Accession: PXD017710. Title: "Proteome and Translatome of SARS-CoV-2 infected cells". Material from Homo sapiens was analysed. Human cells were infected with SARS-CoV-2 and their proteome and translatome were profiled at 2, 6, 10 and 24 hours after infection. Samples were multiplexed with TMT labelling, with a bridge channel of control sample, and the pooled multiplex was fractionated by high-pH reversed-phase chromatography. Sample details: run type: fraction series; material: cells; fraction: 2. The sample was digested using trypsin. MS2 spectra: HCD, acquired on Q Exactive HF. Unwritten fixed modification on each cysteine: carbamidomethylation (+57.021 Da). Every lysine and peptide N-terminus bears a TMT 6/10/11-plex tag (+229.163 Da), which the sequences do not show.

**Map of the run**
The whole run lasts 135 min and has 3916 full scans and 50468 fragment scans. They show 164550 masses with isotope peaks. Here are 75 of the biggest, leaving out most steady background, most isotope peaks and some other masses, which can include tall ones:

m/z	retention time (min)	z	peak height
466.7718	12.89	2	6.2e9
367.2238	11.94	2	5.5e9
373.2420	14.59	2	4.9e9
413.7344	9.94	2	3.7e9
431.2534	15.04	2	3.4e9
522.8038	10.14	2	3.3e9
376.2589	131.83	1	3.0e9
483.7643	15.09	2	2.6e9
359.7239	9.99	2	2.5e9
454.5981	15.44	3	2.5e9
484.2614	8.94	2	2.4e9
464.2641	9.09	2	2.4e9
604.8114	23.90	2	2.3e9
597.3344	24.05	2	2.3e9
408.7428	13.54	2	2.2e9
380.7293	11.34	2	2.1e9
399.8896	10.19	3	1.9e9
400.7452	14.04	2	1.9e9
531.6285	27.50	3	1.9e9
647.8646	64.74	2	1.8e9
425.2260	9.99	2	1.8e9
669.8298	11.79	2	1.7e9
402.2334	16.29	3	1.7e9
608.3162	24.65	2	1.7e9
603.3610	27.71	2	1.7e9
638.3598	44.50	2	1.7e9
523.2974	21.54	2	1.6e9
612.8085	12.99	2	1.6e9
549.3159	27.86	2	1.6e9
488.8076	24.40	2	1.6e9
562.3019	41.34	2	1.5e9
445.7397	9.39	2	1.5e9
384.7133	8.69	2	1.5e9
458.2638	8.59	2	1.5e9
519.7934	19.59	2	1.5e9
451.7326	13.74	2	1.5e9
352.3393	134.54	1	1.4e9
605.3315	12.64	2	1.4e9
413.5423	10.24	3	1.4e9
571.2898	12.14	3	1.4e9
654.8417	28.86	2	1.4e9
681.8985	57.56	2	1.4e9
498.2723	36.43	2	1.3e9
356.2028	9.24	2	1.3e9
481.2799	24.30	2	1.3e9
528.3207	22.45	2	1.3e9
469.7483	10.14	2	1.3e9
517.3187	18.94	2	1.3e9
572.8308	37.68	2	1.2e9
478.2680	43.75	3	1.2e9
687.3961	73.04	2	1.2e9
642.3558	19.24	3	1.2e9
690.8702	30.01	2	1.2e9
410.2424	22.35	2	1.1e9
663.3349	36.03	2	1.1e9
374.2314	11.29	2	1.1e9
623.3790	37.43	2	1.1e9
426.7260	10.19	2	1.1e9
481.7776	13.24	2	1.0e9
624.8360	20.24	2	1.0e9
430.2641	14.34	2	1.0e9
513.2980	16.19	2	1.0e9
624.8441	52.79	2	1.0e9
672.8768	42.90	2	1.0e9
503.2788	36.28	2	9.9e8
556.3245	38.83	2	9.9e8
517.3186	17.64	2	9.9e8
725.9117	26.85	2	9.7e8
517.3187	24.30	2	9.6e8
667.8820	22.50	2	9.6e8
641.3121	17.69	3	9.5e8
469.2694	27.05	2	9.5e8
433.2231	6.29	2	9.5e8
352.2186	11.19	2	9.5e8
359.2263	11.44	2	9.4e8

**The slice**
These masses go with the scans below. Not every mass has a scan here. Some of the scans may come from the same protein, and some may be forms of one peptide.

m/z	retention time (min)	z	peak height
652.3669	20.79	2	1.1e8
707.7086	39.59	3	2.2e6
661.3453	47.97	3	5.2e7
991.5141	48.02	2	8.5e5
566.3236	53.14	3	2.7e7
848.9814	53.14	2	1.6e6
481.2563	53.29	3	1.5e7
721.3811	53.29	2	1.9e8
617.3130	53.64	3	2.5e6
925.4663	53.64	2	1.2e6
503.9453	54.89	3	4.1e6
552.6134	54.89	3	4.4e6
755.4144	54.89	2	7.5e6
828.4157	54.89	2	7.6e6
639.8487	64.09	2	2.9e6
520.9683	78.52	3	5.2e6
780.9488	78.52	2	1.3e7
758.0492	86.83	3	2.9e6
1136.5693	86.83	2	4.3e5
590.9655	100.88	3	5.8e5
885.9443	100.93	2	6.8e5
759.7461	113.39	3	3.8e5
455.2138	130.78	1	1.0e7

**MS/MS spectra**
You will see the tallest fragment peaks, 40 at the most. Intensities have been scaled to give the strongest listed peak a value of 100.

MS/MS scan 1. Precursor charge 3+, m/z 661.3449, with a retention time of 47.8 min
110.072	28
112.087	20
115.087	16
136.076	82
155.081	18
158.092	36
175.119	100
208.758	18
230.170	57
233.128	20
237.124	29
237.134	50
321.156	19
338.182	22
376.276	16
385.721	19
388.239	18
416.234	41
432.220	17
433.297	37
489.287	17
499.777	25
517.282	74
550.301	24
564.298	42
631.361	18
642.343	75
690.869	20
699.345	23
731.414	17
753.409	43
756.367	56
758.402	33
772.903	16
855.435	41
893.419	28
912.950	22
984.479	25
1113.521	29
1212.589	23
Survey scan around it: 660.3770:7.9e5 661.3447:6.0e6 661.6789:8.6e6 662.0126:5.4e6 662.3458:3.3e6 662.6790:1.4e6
Sequence: GETPRVEEVGPYTYR (0.99)
Protein: Lysosome membrane protein 2 (SCARB2, Q14108)
Ion assignments:
110.072	28	?
112.087	20	imm(R-NH3)
115.087	16	?
136.076	82	imm(Y)
155.081	18	internal GP
158.092	36	y1-NH3
175.119	100	y1
208.758	18	?
230.170	57	cleaved tag
233.128	20	?
237.124	29	?
237.134	50	?
321.156	19	y2-NH3
338.182	22	y2
376.276	16	?
385.721	19	b5^2
388.239	18	a2
416.234	41	b2
432.220	17	?
433.297	37	?
489.287	17	a3
499.777	25	b7^2
517.282	74	b3
550.301	24	?
564.298	42	b8^2
631.361	18	?
642.343	75	b10^2
690.869	20	b11^2
699.345	23	y5
731.414	17	?
753.409	43	b5-NH3
756.367	56	y6
758.402	33	?
772.903	16	?
855.435	41	y7
893.419	28	?
912.950	22	?
984.479	25	y8
1113.521	29	y9
1212.589	23	y10

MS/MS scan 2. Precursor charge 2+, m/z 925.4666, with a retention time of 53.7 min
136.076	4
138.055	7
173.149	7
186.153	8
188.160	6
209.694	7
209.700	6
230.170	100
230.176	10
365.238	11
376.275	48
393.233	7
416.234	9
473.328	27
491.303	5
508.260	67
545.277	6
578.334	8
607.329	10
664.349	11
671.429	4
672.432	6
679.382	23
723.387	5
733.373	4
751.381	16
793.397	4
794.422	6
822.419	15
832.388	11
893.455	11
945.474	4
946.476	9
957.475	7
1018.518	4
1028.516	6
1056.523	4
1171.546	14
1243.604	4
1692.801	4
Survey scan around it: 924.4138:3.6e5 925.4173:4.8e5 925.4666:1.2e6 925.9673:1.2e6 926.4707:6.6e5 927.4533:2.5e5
Sequence: YDVGSAAYDTSDK (0.99)
Protein: Synaptojanin-2 (SYNJ2, O15056)
Ion assignments:
136.076	4	imm(Y)
138.055	7	?
173.149	7	?
186.153	8	?
188.160	6	?
209.694	7	?
209.700	6	?
230.170	100	cleaved tag
230.176	10	?
365.238	11	a1
376.275	48	y1
393.233	7	b1
416.234	9	?
473.328	27	?
491.303	5	y2
508.260	67	b2
545.277	6	?
578.334	8	y3
607.329	10	b3
664.349	11	b4
671.429	4	?
672.432	6	?
679.382	23	y4
723.387	5	a5
733.373	4	b5-H2O
751.381	16	b5
793.397	4	?
794.422	6	a6
822.419	15	b6
832.388	11	?
893.455	11	b7
945.474	4	?
946.476	9	?
957.475	7	y6
1018.518	4	?
1028.516	6	y7
1056.523	4	b8
1171.546	14	b9
1243.604	4	y10
1692.801	4	?
Likely also present: ADEASELACPTPK (2+), giving 416.23 = b2, 473.33 = y2, 545.28 = b3, 671.43 = y4, 832.39 = b6, 945.47 = b7

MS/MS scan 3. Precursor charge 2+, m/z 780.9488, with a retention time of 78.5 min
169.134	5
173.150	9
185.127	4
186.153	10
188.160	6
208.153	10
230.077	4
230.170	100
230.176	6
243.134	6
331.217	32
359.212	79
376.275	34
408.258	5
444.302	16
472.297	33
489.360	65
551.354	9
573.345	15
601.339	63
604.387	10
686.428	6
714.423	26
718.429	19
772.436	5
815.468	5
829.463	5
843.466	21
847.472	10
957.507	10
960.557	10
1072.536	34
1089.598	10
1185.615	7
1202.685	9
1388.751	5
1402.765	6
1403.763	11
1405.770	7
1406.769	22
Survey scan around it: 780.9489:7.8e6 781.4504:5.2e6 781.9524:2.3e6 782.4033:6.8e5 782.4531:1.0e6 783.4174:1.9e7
Sequence: EIELENDLK (0.99)
Protein: Tubulin-specific chaperone E (TBCE, Q15813)
Ion assignments:
169.134	5	?
173.150	9	?
185.127	4	?
186.153	10	?
188.160	6	?
208.153	10	?
230.077	4	internal ND
230.170	100	cleaved tag
230.176	6	?
243.134	6	internal IE
331.217	32	a1
359.212	79	b1
376.275	34	y1
408.258	5	?
444.302	16	a2
472.297	33	b2
489.360	65	y2
551.354	9	?
573.345	15	a3
601.339	63	b3
604.387	10	y3
686.428	6	a4
714.423	26	b4
718.429	19	y4
772.436	5	p-NH3^2
815.468	5	a5
829.463	5	y5-H2O
843.466	21	b5
847.472	10	y5
957.507	10	b6
960.557	10	y6
1072.536	34	b7
1089.598	10	y7
1185.615	7	b8
1202.685	9	y8
1388.751	5	?
1402.765	6	?
1403.763	11	?
1405.770	7	?
1406.769	22	?

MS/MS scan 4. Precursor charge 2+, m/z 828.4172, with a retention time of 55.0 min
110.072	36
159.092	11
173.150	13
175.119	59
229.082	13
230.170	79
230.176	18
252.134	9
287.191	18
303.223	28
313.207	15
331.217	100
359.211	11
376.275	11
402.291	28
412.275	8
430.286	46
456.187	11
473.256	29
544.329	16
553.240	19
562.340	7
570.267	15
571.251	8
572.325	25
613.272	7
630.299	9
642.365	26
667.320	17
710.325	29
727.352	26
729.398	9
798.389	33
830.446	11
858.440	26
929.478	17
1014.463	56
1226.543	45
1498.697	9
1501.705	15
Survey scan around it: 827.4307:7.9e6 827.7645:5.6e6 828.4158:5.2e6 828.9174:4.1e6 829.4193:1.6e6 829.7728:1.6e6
Sequence: TVPDSEAPPGWDR (0.99)
Protein: Protein transport protein Sec16A (SEC16A, O15027)
Ion assignments:
110.072	36	?
159.092	11	imm(W)
173.150	13	?
175.119	59	y1
229.082	13	?
230.170	79	cleaved tag
230.176	18	?
252.134	9	internal PPG
287.191	18	?
303.223	28	a1
313.207	15	?
331.217	100	b1
359.211	11	?
376.275	11	?
402.291	28	a2
412.275	8	b2-H2O
430.286	46	b2
456.187	11	internal PGWD
473.256	29	?
544.329	16	?
553.240	19	internal PPGWD
562.340	7	?
570.267	15	?
571.251	8	?
572.325	25	?
613.272	7	y5-NH3
630.299	9	y5
642.365	26	b4
667.320	17	?
710.325	29	y6-NH3
727.352	26	y6
729.398	9	b5
798.389	33	y7
830.446	11	a6
858.440	26	b6
929.478	17	b7
1014.463	56	y9
1226.543	45	y11
1498.697	9	?
1501.705	15	?

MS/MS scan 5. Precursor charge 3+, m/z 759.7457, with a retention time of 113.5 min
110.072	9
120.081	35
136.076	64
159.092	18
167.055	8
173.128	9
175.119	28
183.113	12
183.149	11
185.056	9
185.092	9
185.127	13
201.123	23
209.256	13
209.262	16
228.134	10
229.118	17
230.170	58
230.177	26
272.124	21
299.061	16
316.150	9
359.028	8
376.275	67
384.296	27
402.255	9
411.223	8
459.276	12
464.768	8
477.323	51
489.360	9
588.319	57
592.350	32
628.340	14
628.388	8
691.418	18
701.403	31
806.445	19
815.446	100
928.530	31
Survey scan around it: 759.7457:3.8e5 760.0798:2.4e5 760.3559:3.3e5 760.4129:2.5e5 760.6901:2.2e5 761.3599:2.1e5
Sequence: TAGELNLLDSDLDVDTK (0.99)
Protein: Synaptojanin-2 (SYNJ2, O15056)
Ion assignments:
110.072	9	?
120.081	35	?
136.076	64	?
159.092	18	?
167.055	8	?
173.128	9	?
175.119	28	?
183.113	12	?
183.149	11	?
185.056	9	?
185.092	9	?
185.127	13	?
201.123	23	internal LD-CO
209.256	13	?
209.262	16	?
228.134	10	internal LN
229.118	17	internal LD
230.170	58	cleaved tag
230.177	26	?
272.124	21	?
299.061	16	?
316.150	9	internal LDS
359.028	8	?
376.275	67	y1
384.296	27	?
402.255	9	b2
411.223	8	?
459.276	12	b3
464.768	8	?
477.323	51	y2
489.360	9	?
588.319	57	b4
592.350	32	y3
628.340	14	?
628.388	8	?
691.418	18	y4
701.403	31	b5
806.445	19	y5
815.446	100	b6
928.530	31	b7

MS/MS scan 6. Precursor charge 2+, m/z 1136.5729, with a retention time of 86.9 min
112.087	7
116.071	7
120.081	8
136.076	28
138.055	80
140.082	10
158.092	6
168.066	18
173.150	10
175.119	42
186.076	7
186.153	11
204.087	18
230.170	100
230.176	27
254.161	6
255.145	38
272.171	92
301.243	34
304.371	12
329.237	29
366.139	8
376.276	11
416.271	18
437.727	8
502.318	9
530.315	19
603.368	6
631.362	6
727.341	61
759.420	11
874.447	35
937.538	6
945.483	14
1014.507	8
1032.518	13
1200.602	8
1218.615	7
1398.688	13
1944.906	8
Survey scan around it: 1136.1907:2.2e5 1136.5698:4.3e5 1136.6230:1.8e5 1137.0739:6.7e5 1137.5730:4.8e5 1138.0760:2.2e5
Sequence: VSNTQDASVSIVDYYEPR (0.99)
Protein: CD109 antigen (CD109, Q6YHK3)
Ion assignments:
112.087	7	imm(R-NH3)
116.071	7	?
120.081	8	?
136.076	28	imm(Y)
138.055	80	?
140.082	10	?
158.092	6	y1-NH3
168.066	18	?
173.150	10	?
175.119	42	y1
186.076	7	?
186.153	11	?
204.087	18	?
230.170	100	cleaved tag
230.176	27	?
254.161	6	y2-H2O
255.145	38	y2-NH3
272.171	92	y2
301.243	34	a1
304.371	12	?
329.237	29	b1
366.139	8	?
376.276	11	?
416.271	18	b2
437.727	8	?
502.318	9	a3
530.315	19	b3
603.368	6	a4
631.362	6	b4
727.341	61	y5
759.420	11	b5
874.447	35	b6
937.538	6	?
945.483	14	b7
1014.507	8	b8-H2O
1032.518	13	b8
1200.602	8	b10-H2O
1218.615	7	b10
1398.688	13	y12
1944.906	8	?

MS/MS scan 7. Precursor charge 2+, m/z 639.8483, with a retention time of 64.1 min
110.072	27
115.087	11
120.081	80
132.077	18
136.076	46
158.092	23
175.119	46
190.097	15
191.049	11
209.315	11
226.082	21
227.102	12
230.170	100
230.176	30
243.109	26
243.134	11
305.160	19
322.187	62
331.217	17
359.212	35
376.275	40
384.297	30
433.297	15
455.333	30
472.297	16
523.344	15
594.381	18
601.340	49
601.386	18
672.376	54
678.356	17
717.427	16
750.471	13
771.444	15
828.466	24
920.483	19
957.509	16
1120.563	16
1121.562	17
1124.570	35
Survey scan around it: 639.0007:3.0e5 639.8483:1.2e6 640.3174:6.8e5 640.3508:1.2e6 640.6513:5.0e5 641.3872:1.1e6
Sequence: ELEAVGEFR (0.99)
Protein: Synaptojanin-2 (SYNJ2, O15056)
Ion assignments:
110.072	27	?
115.087	11	?
120.081	80	imm(F)
132.077	18	?
136.076	46	?
158.092	23	y1-NH3
175.119	46	y1
190.097	15	?
191.049	11	?
209.315	11	?
226.082	21	?
227.102	12	?
230.170	100	cleaved tag
230.176	30	?
243.109	26	?
243.134	11	internal LE
305.160	19	y2-NH3
322.187	62	y2
331.217	17	a1
359.212	35	b1
376.275	40	?
384.297	30	?
433.297	15	?
455.333	30	?
472.297	16	b2
523.344	15	?
594.381	18	?
601.340	49	b3
601.386	18	?
672.376	54	b4
678.356	17	y6
717.427	16	?
750.471	13	?
771.444	15	b5
828.466	24	b6
920.483	19	y8
957.509	16	b7
1120.563	16	?
1121.562	17	?
1124.570	35	?

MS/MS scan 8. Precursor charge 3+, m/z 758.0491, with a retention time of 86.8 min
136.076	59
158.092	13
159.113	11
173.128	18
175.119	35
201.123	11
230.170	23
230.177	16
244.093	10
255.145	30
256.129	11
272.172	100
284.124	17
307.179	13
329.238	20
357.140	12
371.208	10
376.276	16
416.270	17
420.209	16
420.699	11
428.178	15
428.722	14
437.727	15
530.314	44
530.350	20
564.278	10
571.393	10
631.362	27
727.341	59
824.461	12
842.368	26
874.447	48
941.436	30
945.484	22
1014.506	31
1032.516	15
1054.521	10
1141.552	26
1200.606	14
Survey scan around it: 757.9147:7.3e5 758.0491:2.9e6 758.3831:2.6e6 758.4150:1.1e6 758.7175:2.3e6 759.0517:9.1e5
Same neutral mass as scan 6, in a different charge state and at about the same time. Shared peaks include scan 6's b3, b4, b6, b7, b8, y1, y2 and y5.
Sequence: VSNTQDASVSIVDYYEPR (0.99)
Protein: CD109 antigen (CD109, Q6YHK3)
Ion assignments:
136.076	59	imm(Y)
158.092	13	y1-NH3
159.113	11	?
173.128	18	internal SI-CO
175.119	35	y1
201.123	11	internal SI
230.170	23	cleaved tag
230.177	16	?
244.093	10	internal QD
255.145	30	y2-NH3
256.129	11	?
272.172	100	y2
284.124	17	?
307.179	13	?
329.238	20	b1
357.140	12	?
371.208	10	?
376.276	16	?
416.270	17	b2
420.209	16	?
420.699	11	?
428.178	15	?
428.722	14	?
437.727	15	?
530.314	44	b3
530.350	20	?
564.278	10	y4
571.393	10	?
631.362	27	b4
727.341	59	y5
824.461	12	?
842.368	26	y6
874.447	48	b6
941.436	30	y7
945.484	22	b7
1014.506	31	b8-H2O
1032.516	15	b8
1054.521	10	y8
1141.552	26	y9
1200.606	14	b10-H2O

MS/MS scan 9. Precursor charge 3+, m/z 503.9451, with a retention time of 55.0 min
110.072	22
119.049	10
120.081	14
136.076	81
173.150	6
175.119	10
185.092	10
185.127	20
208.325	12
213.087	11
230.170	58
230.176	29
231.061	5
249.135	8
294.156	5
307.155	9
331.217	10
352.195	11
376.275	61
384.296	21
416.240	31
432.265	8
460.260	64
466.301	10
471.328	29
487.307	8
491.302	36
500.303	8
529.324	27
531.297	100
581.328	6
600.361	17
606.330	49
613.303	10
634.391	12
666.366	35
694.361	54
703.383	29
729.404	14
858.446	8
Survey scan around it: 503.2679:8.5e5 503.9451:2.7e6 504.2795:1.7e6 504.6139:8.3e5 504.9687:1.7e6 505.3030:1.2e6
Sequence: TEAYLPDDK (0.99)
Protein: Protein transport protein Sec16A (SEC16A, O15027)
Ion assignments:
110.072	22	?
119.049	10	?
120.081	14	?
136.076	81	imm(Y)
173.150	6	?
175.119	10	?
185.092	10	internal PD-CO
185.127	20	?
208.325	12	?
213.087	11	internal PD
230.170	58	cleaved tag
230.176	29	?
231.061	5	internal DD
249.135	8	?
294.156	5	?
307.155	9	?
331.217	10	b1
352.195	11	y4^2
376.275	61	y1
384.296	21	?
416.240	31	?
432.265	8	a2
460.260	64	b2
466.301	10	?
471.328	29	?
487.307	8	?
491.302	36	y2
500.303	8	?
529.324	27	?
531.297	100	b3
581.328	6	?
600.361	17	?
606.330	49	y3
613.303	10	?
634.391	12	?
666.366	35	a4
694.361	54	b4
703.383	29	y4
729.404	14	?
858.446	8	?

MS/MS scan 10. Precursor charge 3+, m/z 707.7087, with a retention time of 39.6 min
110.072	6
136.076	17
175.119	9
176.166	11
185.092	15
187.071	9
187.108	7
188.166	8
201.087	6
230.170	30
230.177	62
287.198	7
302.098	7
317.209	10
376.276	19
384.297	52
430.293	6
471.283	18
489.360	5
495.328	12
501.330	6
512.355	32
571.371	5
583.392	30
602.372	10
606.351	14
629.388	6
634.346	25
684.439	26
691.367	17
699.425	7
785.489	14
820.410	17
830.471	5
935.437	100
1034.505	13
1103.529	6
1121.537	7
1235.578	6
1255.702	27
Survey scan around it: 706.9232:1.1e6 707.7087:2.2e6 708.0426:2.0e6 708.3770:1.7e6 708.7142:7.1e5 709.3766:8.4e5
Sequence: no peptide assigned

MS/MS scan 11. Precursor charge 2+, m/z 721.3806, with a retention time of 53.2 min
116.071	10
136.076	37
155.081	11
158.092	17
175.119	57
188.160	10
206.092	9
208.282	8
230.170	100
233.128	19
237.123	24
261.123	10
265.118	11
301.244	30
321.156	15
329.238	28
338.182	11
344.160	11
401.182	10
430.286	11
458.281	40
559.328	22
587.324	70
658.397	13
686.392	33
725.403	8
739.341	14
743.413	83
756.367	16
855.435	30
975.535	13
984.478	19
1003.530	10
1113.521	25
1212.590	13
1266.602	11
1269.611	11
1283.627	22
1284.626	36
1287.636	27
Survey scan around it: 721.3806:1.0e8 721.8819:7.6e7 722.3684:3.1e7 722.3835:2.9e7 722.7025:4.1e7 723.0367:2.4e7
Compared with scan 1, this peptide measures about 540.27 Da lighter. Recurring here: that scan's y1, y2, y6, y7, y8 and y9.
Sequence: VEEVGPYTYR (0.99)
Protein: Lysosome membrane protein 2 (SCARB2, Q14108)
Ion assignments:
116.071	10	?
136.076	37	imm(Y)
155.081	11	internal GP
158.092	17	y1-NH3
175.119	57	y1
188.160	10	?
206.092	9	?
208.282	8	?
230.170	100	cleaved tag
233.128	19	internal PY-CO
237.123	24	internal YT-CO
261.123	10	internal PY
265.118	11	internal YT
301.244	30	a1
321.156	15	y2-NH3
329.238	28	b1
338.182	11	y2
344.160	11	?
401.182	10	?
430.286	11	a2
458.281	40	b2
559.328	22	a3
587.324	70	b3
658.397	13	a4
686.392	33	b4
725.403	8	b5-H2O
739.341	14	y6-NH3
743.413	83	b5
756.367	16	y6
855.435	30	y7
975.535	13	a7
984.478	19	y8
1003.530	10	b7
1113.521	25	y9
1212.590	13	?
1266.602	11	?
1269.611	11	?
1283.627	22	?
1284.626	36	?
1287.636	27	?

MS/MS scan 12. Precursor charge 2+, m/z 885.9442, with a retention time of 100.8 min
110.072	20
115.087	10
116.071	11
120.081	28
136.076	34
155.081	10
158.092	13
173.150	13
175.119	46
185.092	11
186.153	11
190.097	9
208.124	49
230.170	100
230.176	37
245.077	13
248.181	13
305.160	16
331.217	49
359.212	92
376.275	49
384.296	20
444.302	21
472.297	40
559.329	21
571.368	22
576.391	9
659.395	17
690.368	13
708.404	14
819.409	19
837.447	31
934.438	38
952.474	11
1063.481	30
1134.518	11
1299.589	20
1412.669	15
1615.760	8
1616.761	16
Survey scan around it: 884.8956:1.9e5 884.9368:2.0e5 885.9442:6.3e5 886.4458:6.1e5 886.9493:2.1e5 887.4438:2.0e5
Sequence: EISMEDEATTLFR (0.99)
Protein: Ras GTPase-activating protein 1 (RASA1, P20936)
Ion assignments:
110.072	20	?
115.087	10	?
116.071	11	?
120.081	28	imm(F)
136.076	34	?
155.081	10	?
158.092	13	y1-NH3
173.150	13	?
175.119	46	y1
185.092	11	?
186.153	11	?
190.097	9	?
208.124	49	?
230.170	100	cleaved tag
230.176	37	?
245.077	13	internal ED
248.181	13	?
305.160	16	y2-NH3
331.217	49	a1
359.212	92	b1
376.275	49	?
384.296	20	?
444.302	21	a2
472.297	40	b2
559.329	21	b3
571.368	22	?
576.391	9	?
659.395	17	?
690.368	13	b4
708.404	14	y6
819.409	19	b5
837.447	31	y7
934.438	38	b6
952.474	11	y8
1063.481	30	b7
1134.518	11	b8
1299.589	20	y11
1412.669	15	y12
1615.760	8	?
1616.761	16	?

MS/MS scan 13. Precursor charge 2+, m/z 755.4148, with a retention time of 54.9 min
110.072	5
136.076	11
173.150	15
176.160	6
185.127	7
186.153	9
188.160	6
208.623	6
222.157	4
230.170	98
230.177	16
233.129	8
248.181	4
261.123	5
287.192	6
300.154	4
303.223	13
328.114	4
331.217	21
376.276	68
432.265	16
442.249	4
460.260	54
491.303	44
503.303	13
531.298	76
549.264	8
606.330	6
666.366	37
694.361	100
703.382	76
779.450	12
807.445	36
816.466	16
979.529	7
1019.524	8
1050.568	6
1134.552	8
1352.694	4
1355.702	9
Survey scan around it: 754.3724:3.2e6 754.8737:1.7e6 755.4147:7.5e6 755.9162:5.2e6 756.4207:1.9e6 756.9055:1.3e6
The same neutral mass as scan 9, in a different charge state and at about the same time. Recurring here: scan 9's b1, b2, b3, b4, y1, y2, y3 and y4.
Sequence: TEAYLPDDK (0.99)
Protein: Protein transport protein Sec16A (SEC16A, O15027)
Ion assignments:
110.072	5	?
136.076	11	imm(Y)
173.150	15	?
176.160	6	?
185.127	7	?
186.153	9	?
188.160	6	?
208.623	6	?
222.157	4	?
230.170	98	cleaved tag
230.177	16	?
233.129	8	?
248.181	4	?
261.123	5	?
287.192	6	?
300.154	4	?
303.223	13	a1
328.114	4	internal PDD
331.217	21	b1
376.276	68	y1
432.265	16	a2
442.249	4	b2-H2O
460.260	54	b2
491.303	44	y2
503.303	13	a3
531.298	76	b3
549.264	8	?
606.330	6	y3
666.366	37	a4
694.361	100	b4
703.382	76	y4
779.450	12	a5
807.445	36	b5
816.466	16	y5
979.529	7	y6
1019.524	8	b7
1050.568	6	y7
1134.552	8	b8
1352.694	4	?
1355.702	9	?

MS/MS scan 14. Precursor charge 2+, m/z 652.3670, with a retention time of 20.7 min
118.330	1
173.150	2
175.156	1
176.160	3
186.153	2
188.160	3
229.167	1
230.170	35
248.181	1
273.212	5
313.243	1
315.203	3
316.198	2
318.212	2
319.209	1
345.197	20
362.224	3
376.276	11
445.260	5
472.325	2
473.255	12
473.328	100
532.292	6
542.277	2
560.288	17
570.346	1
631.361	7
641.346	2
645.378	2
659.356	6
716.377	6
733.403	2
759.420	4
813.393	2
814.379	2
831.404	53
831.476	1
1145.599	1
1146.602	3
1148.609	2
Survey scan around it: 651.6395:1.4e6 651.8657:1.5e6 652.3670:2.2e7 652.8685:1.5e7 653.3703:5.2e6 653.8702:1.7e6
Sequence: DQSVGDPK (0.99)
Protein: Lysosome membrane protein 2 (SCARB2, Q14108)
Ion assignments:
118.330	1	?
173.150	2	?
175.156	1	?
176.160	3	?
186.153	2	?
188.160	3	?
229.167	1	?
230.170	35	cleaved tag
248.181	1	?
273.212	5	?
313.243	1	?
315.203	3	?
316.198	2	?
318.212	2	?
319.209	1	?
345.197	20	b1
362.224	3	?
376.276	11	y1
445.260	5	a2
472.325	2	?
473.255	12	b2
473.328	100	y2
532.292	6	a3
542.277	2	b3-H2O
560.288	17	b3
570.346	1	y3-H2O
631.361	7	a4
641.346	2	b4-H2O
645.378	2	y4
659.356	6	b4
716.377	6	b5
733.403	2	?
759.420	4	?
813.393	2	b6-H2O
814.379	2	b6-NH3
831.404	53	b6
831.476	1	y6
1145.599	1	?
1146.602	3	?
1148.609	2	?

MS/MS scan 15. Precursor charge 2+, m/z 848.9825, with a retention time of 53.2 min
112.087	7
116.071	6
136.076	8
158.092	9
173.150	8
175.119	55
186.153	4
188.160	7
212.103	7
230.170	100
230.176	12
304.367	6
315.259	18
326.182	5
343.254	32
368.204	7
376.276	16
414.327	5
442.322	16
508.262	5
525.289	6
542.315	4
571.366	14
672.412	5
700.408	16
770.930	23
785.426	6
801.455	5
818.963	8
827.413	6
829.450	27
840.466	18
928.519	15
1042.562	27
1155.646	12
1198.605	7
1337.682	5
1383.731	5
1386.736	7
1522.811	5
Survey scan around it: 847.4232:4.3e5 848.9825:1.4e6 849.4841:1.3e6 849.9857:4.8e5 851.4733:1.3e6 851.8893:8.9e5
Sequence: LVEEEVNIPNRR (0.99)
Protein: Methionine adenosyltransferase 2 subunit beta (MAT2B, Q9NZL9)
Ion assignments:
112.087	7	imm(R-NH3)
116.071	6	?
136.076	8	?
158.092	9	y1-NH3
173.150	8	?
175.119	55	y1
186.153	4	?
188.160	7	?
212.103	7	internal PN
230.170	100	cleaved tag
230.176	12	?
304.367	6	?
315.259	18	a1
326.182	5	?
343.254	32	b1
368.204	7	internal PNR
376.276	16	?
414.327	5	a2
442.322	16	b2
508.262	5	?
525.289	6	y4-NH3
542.315	4	y4
571.366	14	b3
672.412	5	a4
700.408	16	b4
770.930	23	?
785.426	6	?
801.455	5	a5
818.963	8	?
827.413	6	?
829.450	27	b5
840.466	18	p-NH3^2
928.519	15	b6
1042.562	27	b7
1155.646	12	b8
1198.605	7	?
1337.682	5	y11-NH3
1383.731	5	?
1386.736	7	?
1522.811	5	?

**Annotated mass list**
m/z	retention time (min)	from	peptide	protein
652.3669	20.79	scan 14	DQSVGDPK	SCARB2
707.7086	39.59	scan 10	unknown	-
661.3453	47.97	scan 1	GETPRVEEVGPYTYR	SCARB2
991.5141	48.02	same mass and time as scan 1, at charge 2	GETPRVEEVGPYTYR	SCARB2
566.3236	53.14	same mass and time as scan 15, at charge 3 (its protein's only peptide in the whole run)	LVEEEVNIPNRR	MAT2B (rests on one peptide)
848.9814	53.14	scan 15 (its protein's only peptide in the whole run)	LVEEEVNIPNRR	MAT2B (rests on one peptide)
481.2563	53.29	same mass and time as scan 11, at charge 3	VEEVGPYTYR	SCARB2
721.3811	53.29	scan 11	VEEVGPYTYR	SCARB2
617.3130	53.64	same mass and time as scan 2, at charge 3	YDVGSAAYDTSDK	SYNJ2
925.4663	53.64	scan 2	YDVGSAAYDTSDK	SYNJ2
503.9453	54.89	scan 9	TEAYLPDDK	SEC16A
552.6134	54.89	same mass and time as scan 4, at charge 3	TVPDSEAPPGWDR	SEC16A
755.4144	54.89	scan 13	TEAYLPDDK	SEC16A
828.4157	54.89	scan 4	TVPDSEAPPGWDR	SEC16A
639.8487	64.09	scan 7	ELEAVGEFR	SYNJ2
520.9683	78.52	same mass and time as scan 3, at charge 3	EIELENDLK	TBCE
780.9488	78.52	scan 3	EIELENDLK	TBCE
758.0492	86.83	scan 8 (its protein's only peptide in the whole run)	VSNTQDASVSIVDYYEPR	CD109 (rests on one peptide)
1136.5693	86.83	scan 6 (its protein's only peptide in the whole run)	VSNTQDASVSIVDYYEPR	CD109 (rests on one peptide)
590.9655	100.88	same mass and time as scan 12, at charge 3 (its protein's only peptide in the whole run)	EISMEDEATTLFR	RASA1 (rests on one peptide)
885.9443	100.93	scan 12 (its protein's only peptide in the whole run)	EISMEDEATTLFR	RASA1 (rests on one peptide)
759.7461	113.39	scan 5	TAGELNLLDSDLDVDTK	SYNJ2
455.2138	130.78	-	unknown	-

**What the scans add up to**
- Scans 1, 11 and 14: 3 peptides of Lysosome membrane protein 2 (SCARB2, Q14108). These scans cover residues 78-92 and 122-129 of its 478 residues.
- Scans 2, 5 and 7: 3 peptides of Synaptojanin-2 (SYNJ2, O15056). These scans cover residues 782-794, 816-832 and 1080-1088 of its 1496 residues.
- Scans 4, 9 and 13: 2 peptides of Protein transport protein Sec16A (SEC16A, O15027). These scans cover residues 2058-2070 and 2119-2127 of its 2357 residues.